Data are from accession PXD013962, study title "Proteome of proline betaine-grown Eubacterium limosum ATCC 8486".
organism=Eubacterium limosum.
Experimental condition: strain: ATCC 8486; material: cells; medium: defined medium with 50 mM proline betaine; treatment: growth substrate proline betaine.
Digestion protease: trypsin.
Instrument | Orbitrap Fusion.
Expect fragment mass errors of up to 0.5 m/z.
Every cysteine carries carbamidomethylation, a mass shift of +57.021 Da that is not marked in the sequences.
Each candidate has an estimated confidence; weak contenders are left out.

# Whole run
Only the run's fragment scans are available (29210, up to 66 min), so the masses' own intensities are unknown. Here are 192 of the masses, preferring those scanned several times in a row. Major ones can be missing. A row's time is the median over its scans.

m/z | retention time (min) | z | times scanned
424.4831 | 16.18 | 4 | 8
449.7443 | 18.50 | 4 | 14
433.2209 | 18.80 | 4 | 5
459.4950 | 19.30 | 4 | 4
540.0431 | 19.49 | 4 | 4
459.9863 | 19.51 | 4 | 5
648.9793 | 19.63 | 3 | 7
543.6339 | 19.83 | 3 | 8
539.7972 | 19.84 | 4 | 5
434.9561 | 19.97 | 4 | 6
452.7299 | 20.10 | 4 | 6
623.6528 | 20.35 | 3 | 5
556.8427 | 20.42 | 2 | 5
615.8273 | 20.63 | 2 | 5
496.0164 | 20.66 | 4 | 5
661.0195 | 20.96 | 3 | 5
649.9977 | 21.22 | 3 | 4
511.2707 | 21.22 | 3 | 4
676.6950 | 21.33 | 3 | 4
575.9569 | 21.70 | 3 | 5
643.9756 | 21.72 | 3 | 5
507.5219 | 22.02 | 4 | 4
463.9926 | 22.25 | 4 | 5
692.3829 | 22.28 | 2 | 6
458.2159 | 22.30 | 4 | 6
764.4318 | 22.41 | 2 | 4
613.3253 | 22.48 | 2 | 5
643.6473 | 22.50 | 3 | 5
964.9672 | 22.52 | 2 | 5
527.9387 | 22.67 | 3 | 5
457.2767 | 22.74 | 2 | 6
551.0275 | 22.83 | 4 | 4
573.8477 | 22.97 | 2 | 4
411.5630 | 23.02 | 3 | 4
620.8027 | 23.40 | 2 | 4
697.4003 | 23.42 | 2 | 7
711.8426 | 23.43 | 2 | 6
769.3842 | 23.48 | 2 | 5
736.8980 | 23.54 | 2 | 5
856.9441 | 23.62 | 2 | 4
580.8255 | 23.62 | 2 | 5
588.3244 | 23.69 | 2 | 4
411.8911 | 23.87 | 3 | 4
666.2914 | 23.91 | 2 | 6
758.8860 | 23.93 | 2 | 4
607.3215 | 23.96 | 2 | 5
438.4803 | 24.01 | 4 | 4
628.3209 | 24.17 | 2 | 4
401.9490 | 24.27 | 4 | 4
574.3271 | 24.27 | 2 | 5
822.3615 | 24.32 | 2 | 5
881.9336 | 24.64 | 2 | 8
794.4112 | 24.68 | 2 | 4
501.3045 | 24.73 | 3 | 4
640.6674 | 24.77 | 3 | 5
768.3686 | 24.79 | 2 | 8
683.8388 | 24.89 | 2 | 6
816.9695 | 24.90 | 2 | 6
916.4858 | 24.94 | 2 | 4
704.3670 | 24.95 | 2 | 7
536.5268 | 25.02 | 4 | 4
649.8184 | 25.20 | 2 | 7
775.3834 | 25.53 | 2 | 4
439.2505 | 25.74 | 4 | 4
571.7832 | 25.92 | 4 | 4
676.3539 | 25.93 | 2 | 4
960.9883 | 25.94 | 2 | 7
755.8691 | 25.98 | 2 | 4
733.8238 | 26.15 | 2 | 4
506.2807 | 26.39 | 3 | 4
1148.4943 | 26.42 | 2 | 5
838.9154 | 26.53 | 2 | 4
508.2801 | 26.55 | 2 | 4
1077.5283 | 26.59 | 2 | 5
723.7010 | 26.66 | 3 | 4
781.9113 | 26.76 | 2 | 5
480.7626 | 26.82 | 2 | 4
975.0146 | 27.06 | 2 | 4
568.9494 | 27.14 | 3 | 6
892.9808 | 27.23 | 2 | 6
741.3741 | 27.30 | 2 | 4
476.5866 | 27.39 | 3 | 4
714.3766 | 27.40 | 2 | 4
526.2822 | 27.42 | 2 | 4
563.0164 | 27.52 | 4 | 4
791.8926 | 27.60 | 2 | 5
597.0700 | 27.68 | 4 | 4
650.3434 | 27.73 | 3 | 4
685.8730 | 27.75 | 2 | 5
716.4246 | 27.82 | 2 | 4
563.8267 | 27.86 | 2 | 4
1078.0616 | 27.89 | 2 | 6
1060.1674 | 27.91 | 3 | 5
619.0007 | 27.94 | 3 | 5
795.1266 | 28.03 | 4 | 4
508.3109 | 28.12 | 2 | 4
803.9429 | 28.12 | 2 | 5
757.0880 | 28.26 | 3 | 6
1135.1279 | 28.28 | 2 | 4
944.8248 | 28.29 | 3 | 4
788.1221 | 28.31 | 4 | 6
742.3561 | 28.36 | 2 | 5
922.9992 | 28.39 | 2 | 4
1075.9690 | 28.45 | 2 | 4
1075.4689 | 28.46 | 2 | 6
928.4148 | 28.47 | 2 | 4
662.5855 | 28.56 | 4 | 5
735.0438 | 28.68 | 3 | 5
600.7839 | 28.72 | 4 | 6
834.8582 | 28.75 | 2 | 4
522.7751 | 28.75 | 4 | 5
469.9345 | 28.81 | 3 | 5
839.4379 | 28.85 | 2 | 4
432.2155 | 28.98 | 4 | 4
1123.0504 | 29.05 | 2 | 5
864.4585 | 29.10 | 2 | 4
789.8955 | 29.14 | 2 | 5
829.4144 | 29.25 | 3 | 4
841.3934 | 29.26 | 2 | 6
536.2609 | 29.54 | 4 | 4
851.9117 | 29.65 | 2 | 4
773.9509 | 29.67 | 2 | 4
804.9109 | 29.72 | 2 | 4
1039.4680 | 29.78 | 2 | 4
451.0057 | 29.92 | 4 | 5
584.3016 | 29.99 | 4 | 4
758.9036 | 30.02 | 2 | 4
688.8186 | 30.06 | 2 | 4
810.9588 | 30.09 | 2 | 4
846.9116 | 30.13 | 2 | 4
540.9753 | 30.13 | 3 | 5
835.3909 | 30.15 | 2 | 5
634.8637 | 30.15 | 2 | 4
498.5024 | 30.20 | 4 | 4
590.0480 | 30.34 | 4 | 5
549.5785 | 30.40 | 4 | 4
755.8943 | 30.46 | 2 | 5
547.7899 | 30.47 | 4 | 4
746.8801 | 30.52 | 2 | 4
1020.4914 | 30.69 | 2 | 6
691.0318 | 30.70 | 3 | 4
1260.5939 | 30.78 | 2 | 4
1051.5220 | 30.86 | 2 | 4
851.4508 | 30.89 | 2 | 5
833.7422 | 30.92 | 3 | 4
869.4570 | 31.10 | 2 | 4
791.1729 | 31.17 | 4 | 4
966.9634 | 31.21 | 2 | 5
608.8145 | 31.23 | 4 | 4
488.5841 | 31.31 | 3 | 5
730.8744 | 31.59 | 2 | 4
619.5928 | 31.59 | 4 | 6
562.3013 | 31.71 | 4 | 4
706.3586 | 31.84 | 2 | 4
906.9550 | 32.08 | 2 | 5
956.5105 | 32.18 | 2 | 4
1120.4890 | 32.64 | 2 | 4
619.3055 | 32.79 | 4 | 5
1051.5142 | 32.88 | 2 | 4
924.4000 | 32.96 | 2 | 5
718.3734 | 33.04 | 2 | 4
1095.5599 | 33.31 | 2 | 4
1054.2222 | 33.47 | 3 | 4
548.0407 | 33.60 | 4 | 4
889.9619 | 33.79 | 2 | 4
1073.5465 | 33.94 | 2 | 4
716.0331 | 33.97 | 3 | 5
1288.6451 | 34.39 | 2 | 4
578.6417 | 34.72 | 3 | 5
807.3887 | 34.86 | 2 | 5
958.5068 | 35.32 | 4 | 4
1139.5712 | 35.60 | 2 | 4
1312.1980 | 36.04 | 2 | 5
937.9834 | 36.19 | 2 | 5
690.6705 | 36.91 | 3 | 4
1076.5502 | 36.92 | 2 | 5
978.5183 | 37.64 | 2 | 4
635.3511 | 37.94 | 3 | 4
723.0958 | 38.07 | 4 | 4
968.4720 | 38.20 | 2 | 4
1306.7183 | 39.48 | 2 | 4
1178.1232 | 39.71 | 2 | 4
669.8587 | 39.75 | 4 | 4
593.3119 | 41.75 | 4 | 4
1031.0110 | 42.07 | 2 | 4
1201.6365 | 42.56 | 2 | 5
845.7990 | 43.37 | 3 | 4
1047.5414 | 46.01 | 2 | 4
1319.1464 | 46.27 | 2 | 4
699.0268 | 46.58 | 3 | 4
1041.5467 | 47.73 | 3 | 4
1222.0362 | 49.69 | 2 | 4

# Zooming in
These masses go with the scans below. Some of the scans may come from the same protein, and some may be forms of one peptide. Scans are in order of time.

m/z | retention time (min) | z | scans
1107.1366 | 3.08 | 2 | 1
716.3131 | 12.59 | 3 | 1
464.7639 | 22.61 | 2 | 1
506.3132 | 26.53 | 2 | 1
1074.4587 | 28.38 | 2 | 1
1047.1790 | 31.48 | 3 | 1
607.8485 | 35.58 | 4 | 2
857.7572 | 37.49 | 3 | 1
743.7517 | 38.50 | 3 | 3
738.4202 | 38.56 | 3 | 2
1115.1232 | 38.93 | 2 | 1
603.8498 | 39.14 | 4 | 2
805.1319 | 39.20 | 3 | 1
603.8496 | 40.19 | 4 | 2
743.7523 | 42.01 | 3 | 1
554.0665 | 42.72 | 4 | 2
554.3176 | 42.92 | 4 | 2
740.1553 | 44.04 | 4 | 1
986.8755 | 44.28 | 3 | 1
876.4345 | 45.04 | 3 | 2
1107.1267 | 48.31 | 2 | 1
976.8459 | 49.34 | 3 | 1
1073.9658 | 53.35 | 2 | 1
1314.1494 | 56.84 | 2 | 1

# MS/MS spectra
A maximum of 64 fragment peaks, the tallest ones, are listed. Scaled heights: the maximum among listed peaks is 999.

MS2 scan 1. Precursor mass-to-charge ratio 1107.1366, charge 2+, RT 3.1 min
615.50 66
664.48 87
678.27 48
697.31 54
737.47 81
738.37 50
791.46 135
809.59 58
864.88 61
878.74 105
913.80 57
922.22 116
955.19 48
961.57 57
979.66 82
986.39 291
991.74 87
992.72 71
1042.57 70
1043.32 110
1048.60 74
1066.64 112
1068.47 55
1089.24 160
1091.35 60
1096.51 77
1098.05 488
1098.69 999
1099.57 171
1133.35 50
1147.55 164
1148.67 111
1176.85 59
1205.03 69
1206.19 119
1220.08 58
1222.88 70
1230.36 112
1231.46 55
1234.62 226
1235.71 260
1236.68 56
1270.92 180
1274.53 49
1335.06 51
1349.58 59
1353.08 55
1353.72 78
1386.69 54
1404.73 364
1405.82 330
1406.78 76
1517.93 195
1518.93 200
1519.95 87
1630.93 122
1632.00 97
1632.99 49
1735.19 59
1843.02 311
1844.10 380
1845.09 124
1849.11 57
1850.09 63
Peptide: EIKPDIIGISGVLTLAIDSMK
Posterior probability: 90%
Could also be: none found
Protein: Quaternary-amine-specific corrinoid protein (mtqC, P0DX07)
Identified fragments: y6 664.48 | b6-H2O 678.27 | b7-H2O 791.46 | b7 809.59 | y18²⁺ 922.22 | b9-H2O 961.57 | b9 979.66 | y19²⁺ 986.39 | y9 991.74 | y20²⁺ 1042.57 | b10-H2O 1048.60 | b10 1066.64 | precursor-H2O²⁺ 1098.05 | y11 1147.55 | y11+i 1148.67 | y12 1234.62 | y14-H2O 1386.69 | y14 1404.73 | y14+i 1405.82 | y15 1517.93 | y15+i 1518.93 | y16 1630.93 | y16+i 1632.00 | y18 1843.02 | y18+i 1844.10 | b18 1849.11 | b18+i 1850.09

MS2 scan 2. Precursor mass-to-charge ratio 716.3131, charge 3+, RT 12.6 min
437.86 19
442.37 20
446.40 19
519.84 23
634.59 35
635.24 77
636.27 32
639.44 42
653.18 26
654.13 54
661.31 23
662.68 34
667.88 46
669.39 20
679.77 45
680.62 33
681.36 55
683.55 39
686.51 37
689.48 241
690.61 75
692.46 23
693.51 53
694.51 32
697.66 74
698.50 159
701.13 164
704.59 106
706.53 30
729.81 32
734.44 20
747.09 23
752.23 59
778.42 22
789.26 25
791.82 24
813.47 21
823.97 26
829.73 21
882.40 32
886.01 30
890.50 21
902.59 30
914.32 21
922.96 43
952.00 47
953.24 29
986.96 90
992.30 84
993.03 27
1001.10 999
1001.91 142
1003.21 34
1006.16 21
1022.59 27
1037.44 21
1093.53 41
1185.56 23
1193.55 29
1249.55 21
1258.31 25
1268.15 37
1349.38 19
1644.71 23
Peptide: EACEYVGADDFTTNAAEGVK
Posterior probability: 90%
Could also be: none found
Protein: Quaternary-amine-specific corrinoid protein (mtqC, P0DX07)
Identified fragments: y12²⁺ 634.59 | b5-H2O 635.24 | b5-H2O+i 636.27 | b5 653.18 | b12²⁺ 679.77 | y14-H2O²⁺ 689.48 | y14²⁺ 698.50 | b6 752.23 | y8 789.26 | y9 890.50 | b17²⁺ 922.96 | b19-H2O²⁺ 992.30 | b19²⁺ 1001.10 | y10 1037.44 | b15 1644.71

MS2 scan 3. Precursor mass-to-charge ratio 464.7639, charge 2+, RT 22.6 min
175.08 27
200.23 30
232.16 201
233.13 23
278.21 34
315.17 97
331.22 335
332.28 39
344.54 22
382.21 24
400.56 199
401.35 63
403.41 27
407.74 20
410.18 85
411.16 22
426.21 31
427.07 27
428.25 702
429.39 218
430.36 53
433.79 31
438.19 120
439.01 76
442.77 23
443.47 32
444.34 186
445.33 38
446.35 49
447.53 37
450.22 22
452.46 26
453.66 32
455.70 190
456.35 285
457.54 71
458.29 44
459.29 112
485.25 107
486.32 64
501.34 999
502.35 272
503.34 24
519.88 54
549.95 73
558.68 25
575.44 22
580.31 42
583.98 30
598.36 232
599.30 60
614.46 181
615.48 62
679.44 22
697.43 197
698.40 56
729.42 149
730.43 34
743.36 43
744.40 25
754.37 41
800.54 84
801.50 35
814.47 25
Peptide: GAADIGIVGR
Posterior probability: 99%
Could also be: none found
Protein: ATP phosphoribosyltransferase (hisG, A0AAC9QSL6)
Identified fragments: y1 175.08 | b3 200.23 | y2 232.16 | b4 315.17 | y3 331.22 | b5-H2O 410.18 | b5-H2O+i 411.16 | b5 428.25 | b5+i 429.39 | y4 444.34 | y4+i 445.33 | precursor-H2O²⁺ 455.70 | b6 485.25 | y5 501.34 | y5+i 502.35 | b7-H2O 580.31 | b7 598.36 | b7+i 599.30 | y6 614.46 | y6+i 615.48 | b8-H2O 679.44 | b8 697.43 | b8+i 698.40 | y7 729.42 | y7+i 730.43 | b9 754.37 | y8 800.54 | y8+i 801.50

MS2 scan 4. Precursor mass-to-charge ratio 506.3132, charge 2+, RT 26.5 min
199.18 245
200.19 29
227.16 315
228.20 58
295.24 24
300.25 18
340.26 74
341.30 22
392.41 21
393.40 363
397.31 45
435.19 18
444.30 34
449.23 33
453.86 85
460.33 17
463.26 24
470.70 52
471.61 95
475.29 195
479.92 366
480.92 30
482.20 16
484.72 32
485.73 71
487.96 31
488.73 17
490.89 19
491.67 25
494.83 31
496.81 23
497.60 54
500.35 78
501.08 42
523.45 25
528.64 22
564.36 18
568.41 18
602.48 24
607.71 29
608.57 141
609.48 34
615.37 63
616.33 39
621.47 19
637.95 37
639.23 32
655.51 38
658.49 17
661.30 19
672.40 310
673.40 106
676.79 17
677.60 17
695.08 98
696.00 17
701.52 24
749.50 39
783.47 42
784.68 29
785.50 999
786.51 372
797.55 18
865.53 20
Peptide: LIIGGNPVTK
Posterior probability: 99%
Could also be: none found
Protein: Quaternary-amine-specific corrinoid protein (mtqC, P0DX07)
Identified fragments: a2 199.18 | b2 227.16 | b3 340.26 | y8²⁺ 393.40 | b4 397.31 | y4 444.30 | b6 568.41 | y6 615.37 | y7 672.40 | y7+i 673.40 | y8 785.50 | y8+i 786.51 | b9 865.53

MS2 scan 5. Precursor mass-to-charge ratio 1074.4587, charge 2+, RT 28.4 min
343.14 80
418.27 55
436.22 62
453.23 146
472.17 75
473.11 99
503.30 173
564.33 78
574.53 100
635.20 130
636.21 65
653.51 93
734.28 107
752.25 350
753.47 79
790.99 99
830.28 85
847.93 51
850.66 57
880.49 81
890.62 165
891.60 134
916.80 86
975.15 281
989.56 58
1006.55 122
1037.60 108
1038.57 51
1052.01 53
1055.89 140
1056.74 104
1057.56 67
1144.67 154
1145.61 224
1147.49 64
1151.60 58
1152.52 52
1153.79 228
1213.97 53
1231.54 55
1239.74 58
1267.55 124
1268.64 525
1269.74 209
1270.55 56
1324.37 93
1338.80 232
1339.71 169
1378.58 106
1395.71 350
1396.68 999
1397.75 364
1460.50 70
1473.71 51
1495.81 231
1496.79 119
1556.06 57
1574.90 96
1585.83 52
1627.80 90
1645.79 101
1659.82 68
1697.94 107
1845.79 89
Peptide: EACEYVGADDFTTN[Deamidated]AAEGVK
Posterior probability: 75%
Could also be: none found
Protein: Quaternary-amine-specific corrinoid protein (mtqC, P0DX07), if the peptide is right
Identified fragments: b3-H2O 343.14 | b4-H2O 472.17 | y5 503.30 | y6 574.53 | b5-H2O or y12²⁺ 635.20 | b5 653.51 | b6-H2O 734.28 | b6 752.25 | y16²⁺ 830.28 | b8 880.49 | y11 1153.79 | b11-H2O 1239.74 | y12 1268.64 | y12+i 1269.74 | y14-H2O 1378.58 | y14 1396.68 | y14+i 1397.75 | y15 1495.81 | y15+i 1496.79 | b14 1574.90 | b15-H2O 1627.80 | b15 1645.79 | b17 1845.79

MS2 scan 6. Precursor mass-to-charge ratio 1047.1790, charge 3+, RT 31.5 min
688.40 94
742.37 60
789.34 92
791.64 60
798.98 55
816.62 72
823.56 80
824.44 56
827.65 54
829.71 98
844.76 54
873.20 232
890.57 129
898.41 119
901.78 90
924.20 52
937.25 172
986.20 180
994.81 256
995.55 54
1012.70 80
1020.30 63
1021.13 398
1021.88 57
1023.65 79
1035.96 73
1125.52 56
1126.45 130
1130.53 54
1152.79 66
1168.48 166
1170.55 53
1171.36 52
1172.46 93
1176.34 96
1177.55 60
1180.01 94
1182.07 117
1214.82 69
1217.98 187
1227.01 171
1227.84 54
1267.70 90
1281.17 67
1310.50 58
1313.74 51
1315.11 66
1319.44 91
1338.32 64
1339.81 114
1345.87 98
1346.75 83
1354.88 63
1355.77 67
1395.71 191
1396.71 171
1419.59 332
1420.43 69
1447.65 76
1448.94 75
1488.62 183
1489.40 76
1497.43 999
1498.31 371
Relative to scan 2, this peptide measures about 992.60 Da heavier. The peaks in common include that scan's y8 and y9. Moved by the same mass, divided by the ion's charge: that scan's b12²⁺ to 1176.34 (b22²⁺ here), b17²⁺ to 1419.59 (b27²⁺ here), b19²⁺ to 1497.43 (b29²⁺ here).
Peptide: LIIGGNPVTKEACEYVGADDFTTNAAEGVK
Posterior probability: 90%
Could also be: none found
Protein: Quaternary-amine-specific corrinoid protein (mtqC, P0DX07)
Identified fragments: y7 688.40 | y8 789.34 | b15²⁺ 823.56 | y16²⁺ 829.71 | b16²⁺ 873.20 | y9 890.57 | b17²⁺ 901.78 | b18²⁺ 937.25 | b19²⁺ 994.81 | b21²⁺ 1125.52 | y11 1152.79 | b22²⁺ 1176.34 | b23-H2O²⁺ or b23-NH3²⁺ 1217.98 | b23²⁺ 1227.01 | y12 1267.70 | b25²⁺ 1319.44 | b26-H2O²⁺ 1345.87 | b26²⁺ 1354.88 | y14 1395.71 | y14+i 1396.71 | b27²⁺ 1419.59 | b29²⁺ 1497.43

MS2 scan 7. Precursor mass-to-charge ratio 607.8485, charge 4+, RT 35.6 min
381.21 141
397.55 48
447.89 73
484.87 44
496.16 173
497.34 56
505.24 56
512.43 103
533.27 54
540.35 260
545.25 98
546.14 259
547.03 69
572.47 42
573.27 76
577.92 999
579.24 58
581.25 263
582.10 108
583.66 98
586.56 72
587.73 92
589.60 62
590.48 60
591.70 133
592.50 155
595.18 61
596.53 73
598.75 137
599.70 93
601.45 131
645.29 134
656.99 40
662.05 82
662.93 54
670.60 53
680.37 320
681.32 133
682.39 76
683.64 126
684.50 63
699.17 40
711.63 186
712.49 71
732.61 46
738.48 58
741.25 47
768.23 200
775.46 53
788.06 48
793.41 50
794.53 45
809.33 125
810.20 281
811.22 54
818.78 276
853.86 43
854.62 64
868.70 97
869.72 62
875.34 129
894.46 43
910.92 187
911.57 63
Peptide: AKEIKPDIIGISGVLTLAIDSM[Oxidation]K
Posterior probability: 99%
Could also be: none found
Protein: Quaternary-amine-specific corrinoid protein (mtqC, P0DX07)
Identified fragments: y3 381.21 | y4 496.16 | y4+i 497.34 | b17-H2O³⁺ 577.92 | b19³⁺ 645.29 | b13²⁺ 662.05 | y6 680.37 | y6+i 681.32 | b20³⁺ 683.64 | b14²⁺ 711.63 | b15²⁺ 768.23 | y7-H2O 775.46 | y7 793.41 | b16²⁺ 818.78 | b17²⁺ 875.34 | y8 894.46 | b18²⁺ 910.92

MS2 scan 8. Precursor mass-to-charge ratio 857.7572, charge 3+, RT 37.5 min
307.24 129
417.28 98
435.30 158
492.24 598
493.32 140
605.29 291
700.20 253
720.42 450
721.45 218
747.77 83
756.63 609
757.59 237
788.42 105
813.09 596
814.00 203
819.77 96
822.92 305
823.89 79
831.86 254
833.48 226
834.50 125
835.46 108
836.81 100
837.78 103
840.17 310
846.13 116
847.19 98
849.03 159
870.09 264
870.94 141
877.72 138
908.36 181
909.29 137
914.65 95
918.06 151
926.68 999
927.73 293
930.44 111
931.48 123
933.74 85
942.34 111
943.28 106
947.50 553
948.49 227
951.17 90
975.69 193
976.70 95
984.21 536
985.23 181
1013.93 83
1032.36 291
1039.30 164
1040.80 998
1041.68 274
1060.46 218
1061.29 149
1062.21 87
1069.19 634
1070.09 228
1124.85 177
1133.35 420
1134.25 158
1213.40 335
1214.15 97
Peptide: DVLMEHPANVYELLNLDIGQCK
Posterior probability: 99%
Could also be: none found
Protein: ATP phosphoribosyltransferase (hisG, A0AAC9QSL6)
Identified fragments: y2 307.24 | y7²⁺ or y3-H2O 417.28 | y3 435.30 | y4 492.24 | y4+i 493.32 | y5 605.29 | y6 720.42 | y6+i 721.45 | b13²⁺ 756.63 | b14²⁺ 813.09 | y21³⁺ 819.77 | y7 833.48 | y7+i 834.50 | y14²⁺ 840.17 | b15²⁺ 870.09 | b16²⁺ 926.68 | y8-NH3 930.44 | y8 947.50 | y8+i 948.49 | b17²⁺ 984.21 | b18²⁺ 1040.80 | b19²⁺ 1069.19 | b20²⁺ 1133.35 | b21²⁺ 1213.40

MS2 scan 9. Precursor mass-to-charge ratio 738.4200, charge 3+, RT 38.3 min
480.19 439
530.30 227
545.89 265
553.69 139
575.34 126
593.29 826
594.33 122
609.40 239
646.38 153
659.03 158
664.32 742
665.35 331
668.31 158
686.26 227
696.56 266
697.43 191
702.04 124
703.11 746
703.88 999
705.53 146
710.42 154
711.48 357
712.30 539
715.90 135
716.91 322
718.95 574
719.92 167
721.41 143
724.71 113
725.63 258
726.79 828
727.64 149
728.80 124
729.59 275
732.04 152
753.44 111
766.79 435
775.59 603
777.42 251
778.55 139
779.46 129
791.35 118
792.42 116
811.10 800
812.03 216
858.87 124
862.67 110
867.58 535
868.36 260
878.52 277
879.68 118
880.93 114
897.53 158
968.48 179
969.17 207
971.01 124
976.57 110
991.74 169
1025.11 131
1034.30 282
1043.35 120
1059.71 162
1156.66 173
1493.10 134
Peptide: EIKPDIIGISGVLTLAIDSMK
Posterior probability: 99%
Could also be: none found
Protein: Quaternary-amine-specific corrinoid protein (mtqC, P0DX07)
Identified fragments: y4 480.19 | y10²⁺ 545.89 | y5 593.29 | y5+i 594.33 | y6 664.32 | y6+i 665.35 | b13²⁺ or a6 668.31 | y14²⁺ 703.11 | b14²⁺ 718.95 | b15²⁺ 775.59 | y7 777.42 | y7+i 778.55 | b16²⁺ 811.10 | b17²⁺ 867.58 | y8 878.52 | y8+i 879.68 | b19²⁺ 968.48 | b20-H2O²⁺ 1025.11 | b20²⁺ 1034.30

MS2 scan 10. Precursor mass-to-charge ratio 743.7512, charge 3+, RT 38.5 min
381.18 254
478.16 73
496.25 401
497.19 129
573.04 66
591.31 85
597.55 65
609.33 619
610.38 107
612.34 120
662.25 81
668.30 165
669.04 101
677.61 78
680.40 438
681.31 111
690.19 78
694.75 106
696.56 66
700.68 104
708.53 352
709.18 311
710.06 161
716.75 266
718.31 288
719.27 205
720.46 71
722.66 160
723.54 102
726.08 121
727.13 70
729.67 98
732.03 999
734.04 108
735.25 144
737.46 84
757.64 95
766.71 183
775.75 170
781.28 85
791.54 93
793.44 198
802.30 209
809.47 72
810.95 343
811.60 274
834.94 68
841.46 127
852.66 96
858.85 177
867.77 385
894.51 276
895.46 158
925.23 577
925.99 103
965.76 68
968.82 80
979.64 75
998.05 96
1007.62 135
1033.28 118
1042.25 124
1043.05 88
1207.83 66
Compared with scan 1, this peptide measures about 15.97 Da heavier. The peaks in common include scan 1's b7 and b9. Moved by the same mass: that scan's y6 to 680.40, y9 to 1007.62.
Peptide: EIKPDIIGISGVLTLAIDSM[Oxidation]K
Posterior probability: 99%
Could also be: none found
Protein: Quaternary-amine-specific corrinoid protein (mtqC, P0DX07)
Identified fragments: y3 381.18 | y4-H2O 478.16 | y4 496.25 | y4+i 497.19 | y5-H2O 591.31 | y5 609.33 | y5+i 610.38 | y6 680.40 | y6+i 681.31 | b6 696.56 | b15²⁺ 775.75 | b7-H2O 791.54 | y7 793.44 | b7 809.47 | b16²⁺ 810.95 | b17²⁺ 867.77 | y8 894.51 | y8+i 895.46 | b18²⁺ 925.23 | b19²⁺ 968.82 | b9 979.64 | y9 1007.62 | b20-H2O²⁺ 1033.28 | b20²⁺ 1042.25

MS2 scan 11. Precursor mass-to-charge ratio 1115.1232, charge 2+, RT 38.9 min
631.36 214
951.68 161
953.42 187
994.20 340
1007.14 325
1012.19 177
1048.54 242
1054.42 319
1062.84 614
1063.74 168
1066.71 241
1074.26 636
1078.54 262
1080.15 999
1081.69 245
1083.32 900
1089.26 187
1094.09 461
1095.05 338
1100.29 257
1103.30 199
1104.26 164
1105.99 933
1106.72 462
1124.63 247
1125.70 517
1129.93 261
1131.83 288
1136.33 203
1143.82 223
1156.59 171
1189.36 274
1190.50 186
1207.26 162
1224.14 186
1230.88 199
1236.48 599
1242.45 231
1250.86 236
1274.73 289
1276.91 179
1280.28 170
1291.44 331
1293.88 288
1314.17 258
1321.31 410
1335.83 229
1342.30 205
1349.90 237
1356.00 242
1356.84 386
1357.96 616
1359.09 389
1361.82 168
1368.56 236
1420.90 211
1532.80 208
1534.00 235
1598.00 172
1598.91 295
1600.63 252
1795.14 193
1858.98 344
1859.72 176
Compared with scan 1, this peptide measures about 15.97 Da heavier. Shared peaks include scan 1's b10. Moved by the same mass, divided by the ion's charge: scan 1's y12 to 1250.86, y14 to 1420.90, y15 to 1534.00, y18 to 1858.98, y19²⁺ to 994.20.
Peptide: EIKPDIIGISGVLTLAIDSM[Oxidation]K
Posterior probability: 90%
Could also be: none found
Protein: Quaternary-amine-specific corrinoid protein (mtqC, P0DX07)
Identified fragments: a9 951.68 | y19²⁺ 994.20 | b10-H2O 1048.54 | b10 1066.71 | precursor-H2O²⁺ 1105.99 | y12 1250.86 | b13 1335.83 | y14 1420.90 | b15-NH3 1532.80 | y15 1534.00 | y18 1858.98

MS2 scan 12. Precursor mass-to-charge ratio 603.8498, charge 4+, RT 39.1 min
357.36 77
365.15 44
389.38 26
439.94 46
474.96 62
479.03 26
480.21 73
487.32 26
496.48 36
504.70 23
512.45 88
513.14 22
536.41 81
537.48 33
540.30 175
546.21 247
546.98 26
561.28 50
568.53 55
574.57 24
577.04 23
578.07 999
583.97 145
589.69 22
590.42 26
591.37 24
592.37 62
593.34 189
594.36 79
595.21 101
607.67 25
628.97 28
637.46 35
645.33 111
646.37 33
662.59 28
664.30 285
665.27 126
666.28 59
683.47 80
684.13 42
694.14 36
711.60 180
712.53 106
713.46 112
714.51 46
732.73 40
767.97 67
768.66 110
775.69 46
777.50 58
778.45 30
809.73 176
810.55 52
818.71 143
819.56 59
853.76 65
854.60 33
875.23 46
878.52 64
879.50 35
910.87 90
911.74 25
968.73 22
Against scan 7, this peptide measures about 15.99 Da lighter. Shared peaks include scan 7's b14²⁺, b16²⁺, b18²⁺ and b19³⁺. Moved by the same mass: that scan's y3 to 365.15, y4 to 480.21, y6 to 664.30, y7 to 777.50.
Peptide: AKEIKPDIIGISGVLTLAIDSMK
Posterior probability: 99%
Could also be: none found
Protein: Quaternary-amine-specific corrinoid protein (mtqC, P0DX07)
Identified fragments: y3 365.15 | y4 480.21 | b15³⁺ 512.45 | b16³⁺ or y10²⁺ 546.21 | b17-H2O³⁺ or b17-NH3³⁺ 578.07 | b17³⁺ 583.97 | y5 593.34 | y5+i 594.36 | b19³⁺ 645.33 | y6 664.30 | y6+i 665.27 | b14²⁺ 711.60 | y7 777.50 | y7+i 778.45 | b16-H2O²⁺ 809.73 | b16²⁺ 818.71 | b18²⁺ 910.87

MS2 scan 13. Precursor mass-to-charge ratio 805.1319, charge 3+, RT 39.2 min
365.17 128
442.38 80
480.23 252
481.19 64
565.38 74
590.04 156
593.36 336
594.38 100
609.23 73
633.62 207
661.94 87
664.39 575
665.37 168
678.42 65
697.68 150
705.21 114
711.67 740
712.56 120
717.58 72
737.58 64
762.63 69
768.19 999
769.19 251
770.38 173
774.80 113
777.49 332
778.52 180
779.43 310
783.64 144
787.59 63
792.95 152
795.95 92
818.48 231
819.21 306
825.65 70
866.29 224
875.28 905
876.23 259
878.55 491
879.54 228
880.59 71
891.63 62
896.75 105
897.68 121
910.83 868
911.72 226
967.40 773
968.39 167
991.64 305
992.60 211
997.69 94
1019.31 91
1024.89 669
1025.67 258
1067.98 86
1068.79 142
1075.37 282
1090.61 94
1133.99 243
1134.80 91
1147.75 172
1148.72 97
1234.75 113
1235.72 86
Peptide: AKEIKPDIIGISGVLTLAIDSMK picked at isotope +1
Posterior probability: 99%
Could also be: none found
Protein: Quaternary-amine-specific corrinoid protein (mtqC, P0DX07)
Identified fragments: y3 365.17 | b4 442.38 | y4 480.23 | y4+i 481.19 | y11-H2O²⁺ 565.38 | b11²⁺ 590.04 | y5 593.36 | y5+i 594.38 | b12²⁺ 633.62 | b13²⁺ 661.94 | y6 664.39 | y6+i 665.37 | b14²⁺ 711.67 | b15²⁺ 768.19 | y7 777.49 | y7+i 778.52 | b16²⁺ 818.48 | b17-H2O²⁺ 866.29 | b17²⁺ 875.28 | y8 878.55 | y8+i 879.54 | b18²⁺ 910.83 | b19²⁺ 967.40 | y9 991.64 | y9+i 992.60 | b20²⁺ 1024.89 | y10 1090.61 | b22²⁺ 1133.99 | y11 1147.75 | y11+i 1148.72 | y12 1234.75 | y12+i 1235.72

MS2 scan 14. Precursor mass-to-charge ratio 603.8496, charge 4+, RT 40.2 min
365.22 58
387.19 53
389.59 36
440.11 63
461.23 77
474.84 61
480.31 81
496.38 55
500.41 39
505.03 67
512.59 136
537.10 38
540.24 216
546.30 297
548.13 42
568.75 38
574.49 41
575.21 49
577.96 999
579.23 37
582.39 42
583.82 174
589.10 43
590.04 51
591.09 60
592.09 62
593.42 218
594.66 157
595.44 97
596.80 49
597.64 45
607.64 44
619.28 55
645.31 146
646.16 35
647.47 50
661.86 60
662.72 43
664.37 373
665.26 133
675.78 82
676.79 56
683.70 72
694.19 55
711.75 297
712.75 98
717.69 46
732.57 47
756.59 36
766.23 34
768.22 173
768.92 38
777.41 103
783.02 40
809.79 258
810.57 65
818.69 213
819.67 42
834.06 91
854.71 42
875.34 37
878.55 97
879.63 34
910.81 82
Same precursor as scan 12. Shared peaks include scan 12's b17³⁺, b18²⁺, b19³⁺, y3, y4, y5, y6 and y7.
Peptide: AKEIKPDIIGISGVLTLAIDSMK
Posterior probability: 99%
Could also be: none found
Protein: Quaternary-amine-specific corrinoid protein (mtqC, P0DX07)
Identified fragments: y3 365.22 | y4 480.31 | b15³⁺ 512.59 | b16³⁺ or y10²⁺ 546.30 | y11²⁺ 574.49 | b17-H2O³⁺ 577.96 | b17³⁺ 583.82 | y5 593.42 | b19³⁺ 645.31 | y6 664.37 | y6+i 665.26 | b14²⁺ 711.75 | b15²⁺ 768.22 | y7 777.41 | b16-H2O²⁺ 809.79 | b16²⁺ 818.69 | y8 878.55 | y8+i 879.63 | b18²⁺ 910.81

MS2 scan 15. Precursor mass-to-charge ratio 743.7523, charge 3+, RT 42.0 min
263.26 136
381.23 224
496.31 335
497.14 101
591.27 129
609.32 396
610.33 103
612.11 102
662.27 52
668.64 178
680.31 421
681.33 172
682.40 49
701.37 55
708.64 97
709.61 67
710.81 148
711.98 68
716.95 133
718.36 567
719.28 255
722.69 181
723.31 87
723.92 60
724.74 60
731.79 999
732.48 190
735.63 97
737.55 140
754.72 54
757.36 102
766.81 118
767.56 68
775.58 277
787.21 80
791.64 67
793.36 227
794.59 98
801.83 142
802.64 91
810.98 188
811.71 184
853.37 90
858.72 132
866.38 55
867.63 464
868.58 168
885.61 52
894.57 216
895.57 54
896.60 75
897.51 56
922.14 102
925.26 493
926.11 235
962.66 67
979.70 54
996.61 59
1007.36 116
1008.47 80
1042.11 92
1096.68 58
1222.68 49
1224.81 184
Same precursor as scan 10, but 4 min later. Recurring here: scan 10's b18²⁺, y3, y4, y5, y6, y7, y8 and y9.
Peptide: EIKPDIIGISGVLTLAIDSM[Oxidation]K
Posterior probability: 99%
Could also be: none found
Protein: Quaternary-amine-specific corrinoid protein (mtqC, P0DX07)
Identified fragments: y3 381.23 | y4 496.31 | y4+i 497.14 | y5-H2O 591.27 | y5 609.32 | y5+i 610.33 | b12²⁺ 612.11 | y6-H2O 662.27 | b13²⁺ 668.64 | y6 680.31 | y6+i 681.33 | b15²⁺ or y7-H2O 775.58 | b7-H2O 791.64 | y7 793.36 | b16²⁺ 810.98 | b17-H2O²⁺ 858.72 | b8 866.38 | b17²⁺ 867.63 | y8 894.57 | y8+i 895.57 | b18²⁺ 925.26 | b9-NH3 962.66 | b9 979.70 | y9 1007.36 | y9+i 1008.47 | b12 1222.68

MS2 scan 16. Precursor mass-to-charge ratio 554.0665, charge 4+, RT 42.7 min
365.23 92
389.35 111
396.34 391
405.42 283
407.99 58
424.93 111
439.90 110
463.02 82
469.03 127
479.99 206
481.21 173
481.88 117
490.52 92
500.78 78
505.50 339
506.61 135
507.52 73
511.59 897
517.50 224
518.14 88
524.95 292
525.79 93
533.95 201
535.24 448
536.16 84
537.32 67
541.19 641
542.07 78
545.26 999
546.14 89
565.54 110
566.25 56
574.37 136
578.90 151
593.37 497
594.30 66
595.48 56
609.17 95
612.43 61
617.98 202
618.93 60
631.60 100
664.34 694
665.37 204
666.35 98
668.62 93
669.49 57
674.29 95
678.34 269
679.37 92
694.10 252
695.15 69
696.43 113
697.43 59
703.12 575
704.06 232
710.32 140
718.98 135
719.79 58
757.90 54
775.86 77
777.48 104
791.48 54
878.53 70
The same neutral mass as scan 9, at another charge, but 4 min later. The peaks in common include scan 9's b14²⁺, y5, y6, y7, y8 and y14²⁺.
Peptide: EIKPDIIGISGVLTLAIDSMK
Posterior probability: 99%
Could also be: none found
Protein: Quaternary-amine-specific corrinoid protein (mtqC, P0DX07)
Identified fragments: y3 365.23 | b7²⁺ 405.42 | y8²⁺ 439.90 | b9²⁺ 490.52 | b10²⁺ 533.95 | b5-NH3 566.25 | y11²⁺ 574.37 | y5 593.37 | y5+i 594.30 | y12²⁺ 617.98 | y6 664.34 | y6+i 665.37 | b13²⁺ 668.62 | y13²⁺ 674.29 | b6-H2O 678.34 | b6-H2O+i 679.37 | b6 696.43 | b6+i 697.43 | y14²⁺ 703.12 | b14²⁺ 718.98 | y7 777.48 | b7-H2O 791.48 | y8 878.53

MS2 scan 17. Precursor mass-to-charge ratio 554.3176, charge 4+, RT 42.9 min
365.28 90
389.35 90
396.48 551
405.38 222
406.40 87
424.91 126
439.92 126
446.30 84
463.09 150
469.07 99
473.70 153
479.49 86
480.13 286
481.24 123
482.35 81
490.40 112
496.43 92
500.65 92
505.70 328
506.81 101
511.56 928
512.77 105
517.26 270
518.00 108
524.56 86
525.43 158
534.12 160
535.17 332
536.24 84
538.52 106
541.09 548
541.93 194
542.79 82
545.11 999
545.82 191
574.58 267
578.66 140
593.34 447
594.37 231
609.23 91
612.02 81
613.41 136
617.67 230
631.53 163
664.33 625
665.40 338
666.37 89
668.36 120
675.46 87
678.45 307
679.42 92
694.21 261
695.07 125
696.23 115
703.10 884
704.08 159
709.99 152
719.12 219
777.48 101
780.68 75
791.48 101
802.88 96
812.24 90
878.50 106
Peptide: EIKPDIIGISGVLTLAIDSMK picked at isotope +1
Posterior probability: 99%
Could also be: none found
Protein: Quaternary-amine-specific corrinoid protein (mtqC, P0DX07)
Identified fragments: y3 365.28 | b7²⁺ 405.38 | y4 480.13 | y4+i 481.24 | b9²⁺ 490.40 | y10²⁺ 545.82 | y11²⁺ 574.58 | y5 593.34 | y5+i 594.37 | b12²⁺ 612.02 | y6 664.33 | y6+i 665.40 | b13²⁺ or a6 668.36 | b6-H2O 678.45 | b6-H2O+i 679.42 | y14²⁺ 703.10 | b14²⁺ 719.12 | y7 777.48 | b7-H2O 791.48 | y8 878.50

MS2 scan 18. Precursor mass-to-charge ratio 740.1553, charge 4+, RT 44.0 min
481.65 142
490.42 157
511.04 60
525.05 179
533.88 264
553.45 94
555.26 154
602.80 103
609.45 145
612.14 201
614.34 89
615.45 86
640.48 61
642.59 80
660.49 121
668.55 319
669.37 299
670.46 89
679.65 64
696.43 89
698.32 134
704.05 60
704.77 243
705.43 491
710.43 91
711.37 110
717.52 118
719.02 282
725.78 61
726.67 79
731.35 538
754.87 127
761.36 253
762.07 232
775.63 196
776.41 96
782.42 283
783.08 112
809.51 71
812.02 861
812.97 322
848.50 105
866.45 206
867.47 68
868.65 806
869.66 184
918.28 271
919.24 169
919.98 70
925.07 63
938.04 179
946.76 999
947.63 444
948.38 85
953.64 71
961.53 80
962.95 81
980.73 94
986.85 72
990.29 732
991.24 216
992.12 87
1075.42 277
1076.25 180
Relative to scan 9, this peptide measures about 744.35 Da heavier. Recurring here: scan 9's b14²⁺. Shifted by that mass, divided by the ion's charge: that scan's y10²⁺ to 918.28 (y17²⁺ here), y14²⁺ to 1075.42 (y21²⁺ here).
Peptide: EIKPDIIGISGVLTLAIDSMKETSDALK
Posterior probability: 99%
Could also be: none found
Protein: Quaternary-amine-specific corrinoid protein (mtqC, P0DX07)
Identified fragments: b9²⁺ 490.42 | b10²⁺ 533.88 | b13²⁺ 668.55 | b6 696.43 | b14²⁺ 719.02 | y14²⁺ 761.36 | b15²⁺ or b22³⁺ 775.63 | b7 809.51 | y15²⁺ 812.02 | b8-H2O 848.50 | b8 866.45 | y16²⁺ 868.65 | y17²⁺ 918.28 | b18²⁺ 925.07 | y18²⁺ 946.76 | b9-H2O 961.53 | y19²⁺ 990.29 | y21²⁺ 1075.42

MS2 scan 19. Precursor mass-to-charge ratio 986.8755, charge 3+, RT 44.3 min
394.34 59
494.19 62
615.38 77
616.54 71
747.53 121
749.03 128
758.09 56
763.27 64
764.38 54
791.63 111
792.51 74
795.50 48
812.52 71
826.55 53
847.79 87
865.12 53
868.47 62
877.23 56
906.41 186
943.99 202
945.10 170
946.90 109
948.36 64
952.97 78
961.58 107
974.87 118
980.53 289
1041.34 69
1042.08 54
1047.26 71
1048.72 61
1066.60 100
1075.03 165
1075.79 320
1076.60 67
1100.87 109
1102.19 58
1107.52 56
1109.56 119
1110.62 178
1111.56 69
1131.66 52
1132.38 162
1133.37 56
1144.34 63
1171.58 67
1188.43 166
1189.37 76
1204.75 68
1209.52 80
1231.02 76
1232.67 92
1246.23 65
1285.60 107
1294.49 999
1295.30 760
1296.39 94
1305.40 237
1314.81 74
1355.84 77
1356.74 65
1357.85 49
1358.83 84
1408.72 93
Peptide: EIKPDIIGISGVLTLAIDSMKETSDALK picked at isotope +1
Posterior probability: 90%
Could also be: none found
Protein: Quaternary-amine-specific corrinoid protein (mtqC, P0DX07)
Identified fragments: y7 763.27 | y16²⁺ 868.47 | y18²⁺ 946.90 | b9-H2O 961.58 | precursor-H2O³⁺ 980.53 | b10 1066.60 | y21²⁺ 1075.03 | y10 1109.56 | y22²⁺ 1131.66 | y23²⁺ 1188.43 | y25²⁺ 1294.49 | b25-H2O²⁺ 1305.40 | y13 1408.72

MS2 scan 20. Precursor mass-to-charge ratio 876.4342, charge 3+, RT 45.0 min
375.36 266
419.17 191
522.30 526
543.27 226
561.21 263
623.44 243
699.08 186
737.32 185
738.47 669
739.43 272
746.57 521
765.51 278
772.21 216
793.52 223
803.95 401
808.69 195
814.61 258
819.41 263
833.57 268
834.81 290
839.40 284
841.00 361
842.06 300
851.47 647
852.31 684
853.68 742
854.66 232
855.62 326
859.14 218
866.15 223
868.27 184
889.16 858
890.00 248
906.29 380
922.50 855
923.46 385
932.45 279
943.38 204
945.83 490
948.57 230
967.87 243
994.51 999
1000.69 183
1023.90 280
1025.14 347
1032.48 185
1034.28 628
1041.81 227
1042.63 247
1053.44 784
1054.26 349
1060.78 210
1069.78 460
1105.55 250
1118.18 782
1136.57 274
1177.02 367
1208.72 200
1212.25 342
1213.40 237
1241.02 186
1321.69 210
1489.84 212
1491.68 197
Peptide: SMAEAAGFQVTDLGIDVAIDTFVEK
Posterior probability: 99%
Could also be: none found
Protein: Quaternary-amine-specific corrinoid protein (mtqC, P0DX07)
Identified fragments: y3 375.36 | b4 419.17 | y4 522.30 | b6-H2O 543.27 | b6 561.21 | y5 623.44 | b15-H2O²⁺ or a8 737.32 | y6 738.47 | y6+i 739.43 | b15²⁺ 746.57 | b8 765.51 | b16²⁺ 803.95 | y7 851.47 | b17²⁺ 853.68 | y16-H2O²⁺ 859.14 | y16²⁺ 868.27 | b18²⁺ 889.16 | y8 922.50 | y8+i 923.46 | y17²⁺ 932.45 | b19²⁺ 945.83 | y19²⁺ 1034.28 | b21²⁺ 1053.44 | y20-H2O²⁺ 1060.78 | y20²⁺ 1069.78 | y21²⁺ 1105.55 | b22-H2O²⁺ 1118.18 | y10 1136.57 | b23²⁺ 1177.02 | b12 1208.72 | b24²⁺ 1241.02 | b13 1321.69 | b15 1491.68

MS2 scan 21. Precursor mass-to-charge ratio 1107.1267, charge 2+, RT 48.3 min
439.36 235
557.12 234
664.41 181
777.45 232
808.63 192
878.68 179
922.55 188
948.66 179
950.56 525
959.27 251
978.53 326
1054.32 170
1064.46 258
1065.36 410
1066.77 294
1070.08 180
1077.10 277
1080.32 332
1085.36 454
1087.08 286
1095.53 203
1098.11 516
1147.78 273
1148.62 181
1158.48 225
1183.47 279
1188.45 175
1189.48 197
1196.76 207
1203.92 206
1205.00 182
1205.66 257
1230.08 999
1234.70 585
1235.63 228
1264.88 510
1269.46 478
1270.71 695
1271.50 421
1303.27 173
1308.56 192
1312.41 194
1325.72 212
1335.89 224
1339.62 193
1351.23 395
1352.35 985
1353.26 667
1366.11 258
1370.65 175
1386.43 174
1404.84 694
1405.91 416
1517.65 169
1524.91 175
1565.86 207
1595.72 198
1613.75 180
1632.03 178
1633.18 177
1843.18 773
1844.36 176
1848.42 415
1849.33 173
The same neutral mass as scan 9, at another charge, but 10 min later. Shared peaks include that scan's y6, y7 and y8.
Peptide: EIKPDIIGISGVLTLAIDSMK
Posterior probability: 90%
Could also be: none found
Protein: Quaternary-amine-specific corrinoid protein (mtqC, P0DX07)
Identified fragments: y6 664.41 | y7 777.45 | y8 878.68 | b10 1066.77 | precursor-H2O²⁺ 1098.11 | y11 1147.78 | y11+i 1148.62 | y12 1234.70 | y12+i 1235.63 | b13 1335.89 | y14 1404.84 | y14+i 1405.91 | y18 1843.18 | y18+i 1844.36

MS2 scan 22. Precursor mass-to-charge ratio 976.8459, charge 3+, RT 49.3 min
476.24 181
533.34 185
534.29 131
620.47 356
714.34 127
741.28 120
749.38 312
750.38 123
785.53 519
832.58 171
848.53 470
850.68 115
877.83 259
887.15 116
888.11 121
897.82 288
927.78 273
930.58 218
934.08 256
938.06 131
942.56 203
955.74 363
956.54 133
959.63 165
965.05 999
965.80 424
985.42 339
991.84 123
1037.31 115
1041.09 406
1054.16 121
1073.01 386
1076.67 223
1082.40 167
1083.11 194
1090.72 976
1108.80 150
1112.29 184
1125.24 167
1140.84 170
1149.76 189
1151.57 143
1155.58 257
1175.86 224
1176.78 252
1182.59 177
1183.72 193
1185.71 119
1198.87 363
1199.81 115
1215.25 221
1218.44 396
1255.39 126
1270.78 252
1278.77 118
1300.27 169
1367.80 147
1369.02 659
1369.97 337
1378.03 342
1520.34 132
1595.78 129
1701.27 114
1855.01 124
Peptide: IN[Deamidated]GSVELAPLLGLSDCIVDIVESGSTLR
Posterior probability: 80%
Could also be: none found
Protein: ATP phosphoribosyltransferase (hisG, A0AAC9QSL6), if the peptide is right
Identified fragments: y4 476.24 | y5 533.34 | y6 620.47 | b7 714.34 | b15²⁺ 741.28 | y7 749.38 | y7+i 750.38 | b8 785.53 | y8 848.53 | b17²⁺ 877.83 | b20²⁺ 1041.09 | y20²⁺ 1073.01 | y10 1076.67 | b21²⁺ or b11-H2O 1090.72 | b11 1108.80 | y11 1175.86 | b23²⁺ 1198.87 | b24-H2O²⁺ 1218.44 | b25²⁺ or y12-H2O 1270.78 | b13 or y24²⁺ 1278.77 | b27-H2O²⁺ 1369.02 | b27²⁺ 1378.03

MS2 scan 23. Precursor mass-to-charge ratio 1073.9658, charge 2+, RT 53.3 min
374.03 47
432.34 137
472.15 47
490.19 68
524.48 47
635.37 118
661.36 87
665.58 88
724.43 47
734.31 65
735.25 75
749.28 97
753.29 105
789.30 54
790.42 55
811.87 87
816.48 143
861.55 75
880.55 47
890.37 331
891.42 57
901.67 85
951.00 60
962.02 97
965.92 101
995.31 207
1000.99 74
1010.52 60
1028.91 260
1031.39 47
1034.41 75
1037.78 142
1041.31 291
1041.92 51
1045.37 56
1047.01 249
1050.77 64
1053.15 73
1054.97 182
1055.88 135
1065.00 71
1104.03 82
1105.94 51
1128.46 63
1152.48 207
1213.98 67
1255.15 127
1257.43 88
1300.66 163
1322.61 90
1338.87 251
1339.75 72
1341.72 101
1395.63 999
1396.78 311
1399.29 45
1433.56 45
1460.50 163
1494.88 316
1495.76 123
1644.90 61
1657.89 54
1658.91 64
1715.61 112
The same neutral mass as scan 2, in a different charge state, but 41 min later. Recurring here: scan 2's y8, y9 and y10.
Peptide: EACEYVGADDFTTNAAEGVK
Posterior probability: 99%
Could also be: none found
Protein: Quaternary-amine-specific corrinoid protein (mtqC, P0DX07)
Identified fragments: y4 432.34 | b4-H2O 472.15 | b4 490.19 | b5-H2O 635.37 | a6 724.43 | b6-H2O 734.31 | b6-NH3 735.25 | y8 789.30 | b8 880.55 | y9 890.37 | y9+i 891.42 | b9 995.31 | y10 1037.78 | precursor-H2O²⁺ 1065.00 | y11 1152.48 | b11 1257.43 | y13 1338.87 | y13+i 1339.75 | y14 1395.63 | y14+i 1396.78 | y15 1494.88 | y15+i 1495.76 | y16 1657.89 | y16+i 1658.91 | b16 1715.61

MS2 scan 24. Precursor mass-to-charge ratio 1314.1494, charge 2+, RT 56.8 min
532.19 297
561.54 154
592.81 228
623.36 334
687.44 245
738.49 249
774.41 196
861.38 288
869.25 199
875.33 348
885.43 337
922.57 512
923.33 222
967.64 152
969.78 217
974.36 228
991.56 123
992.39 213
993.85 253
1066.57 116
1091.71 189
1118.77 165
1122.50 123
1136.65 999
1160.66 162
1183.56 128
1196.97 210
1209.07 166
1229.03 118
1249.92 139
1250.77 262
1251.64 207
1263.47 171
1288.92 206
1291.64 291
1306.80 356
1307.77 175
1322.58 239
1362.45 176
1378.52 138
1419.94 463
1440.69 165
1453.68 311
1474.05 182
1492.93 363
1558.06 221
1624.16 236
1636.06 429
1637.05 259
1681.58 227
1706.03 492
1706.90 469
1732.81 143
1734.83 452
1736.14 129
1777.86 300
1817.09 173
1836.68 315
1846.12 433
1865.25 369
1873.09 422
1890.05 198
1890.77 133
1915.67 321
The same neutral mass as scan 20, in a different charge state, but 12 min later. Shared peaks include that scan's b6, y5, y6, y8 and y10.
Peptide: SMAEAAGFQVTDLGIDVAIDTFVEK
Posterior probability: 90%
Could also be: none found
Protein: Quaternary-amine-specific corrinoid protein (mtqC, P0DX07)
Identified fragments: b6 561.54 | y5 623.36 | y6 738.49 | b9-H2O 875.33 | y8 922.57 | b10-H2O 974.36 | b10 992.39 | y10 1136.65 | y11 1249.92 | y12 1306.80 | y12+i 1307.77 | b14 1378.52 | y13 1419.94 | y15 1636.06 | y15+i 1637.05 | b17 1706.03 | b17+i 1706.90 | y16 1734.83 | b19 1890.05

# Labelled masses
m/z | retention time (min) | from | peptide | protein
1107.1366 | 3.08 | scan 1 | EIKPDIIGISGVLTLAIDSMK | mtqC
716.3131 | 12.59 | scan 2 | EACEYVGADDFTTNAAEGVK | mtqC
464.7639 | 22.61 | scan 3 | GAADIGIVGR | hisG
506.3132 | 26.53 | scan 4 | LIIGGNPVTK | mtqC
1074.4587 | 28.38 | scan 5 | EACEYVGADDFTTN[Deamidated]AAEGVK (uncertain) | mtqC, if the peptide is right
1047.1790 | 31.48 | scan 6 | LIIGGNPVTKEACEYVGADDFTTNAAEGVK | mtqC
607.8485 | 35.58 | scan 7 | AKEIKPDIIGISGVLTLAIDSM[Oxidation]K | mtqC
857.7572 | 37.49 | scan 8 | DVLMEHPANVYELLNLDIGQCK | hisG
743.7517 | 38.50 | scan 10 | EIKPDIIGISGVLTLAIDSM[Oxidation]K | mtqC
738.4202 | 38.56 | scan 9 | EIKPDIIGISGVLTLAIDSMK | mtqC
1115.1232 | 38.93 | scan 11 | EIKPDIIGISGVLTLAIDSM[Oxidation]K | mtqC
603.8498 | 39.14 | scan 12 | AKEIKPDIIGISGVLTLAIDSMK | mtqC
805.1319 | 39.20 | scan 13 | AKEIKPDIIGISGVLTLAIDSMK picked at isotope +1 | mtqC
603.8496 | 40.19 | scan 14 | AKEIKPDIIGISGVLTLAIDSMK | mtqC
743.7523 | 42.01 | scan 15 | EIKPDIIGISGVLTLAIDSM[Oxidation]K | mtqC
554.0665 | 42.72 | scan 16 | EIKPDIIGISGVLTLAIDSMK | mtqC
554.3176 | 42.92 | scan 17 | EIKPDIIGISGVLTLAIDSMK picked at isotope +1 | mtqC
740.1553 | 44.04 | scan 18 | EIKPDIIGISGVLTLAIDSMKETSDALK | mtqC
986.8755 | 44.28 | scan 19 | EIKPDIIGISGVLTLAIDSMKETSDALK picked at isotope +1 | mtqC
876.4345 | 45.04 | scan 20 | SMAEAAGFQVTDLGIDVAIDTFVEK | mtqC
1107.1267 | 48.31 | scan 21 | EIKPDIIGISGVLTLAIDSMK | mtqC
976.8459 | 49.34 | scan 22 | IN[Deamidated]GSVELAPLLGLSDCIVDIVESGSTLR (uncertain) | hisG, if the peptide is right
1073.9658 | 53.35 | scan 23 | EACEYVGADDFTTNAAEGVK | mtqC
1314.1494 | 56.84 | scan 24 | SMAEAAGFQVTDLGIDVAIDTFVEK | mtqC

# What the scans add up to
- Scans 1, 2, 4, 6, 7, 9, 10, 11, 12, 13, 14, 15, 16, 17, 18, 19, 20, 21, 23 and 24: 7 peptides of Quaternary-amine-specific corrinoid protein (mtqC, P0DX07). These scans cover residues 112-166 and 174-203 of its 210 residues. Scan 5 may belong here too.
- Scans 3 and 8: 2 peptides of ATP phosphoribosyltransferase (hisG, A0AAC9QSL6). These scans cover residues 63-94 of its 209 residues. Scan 22 may belong here too.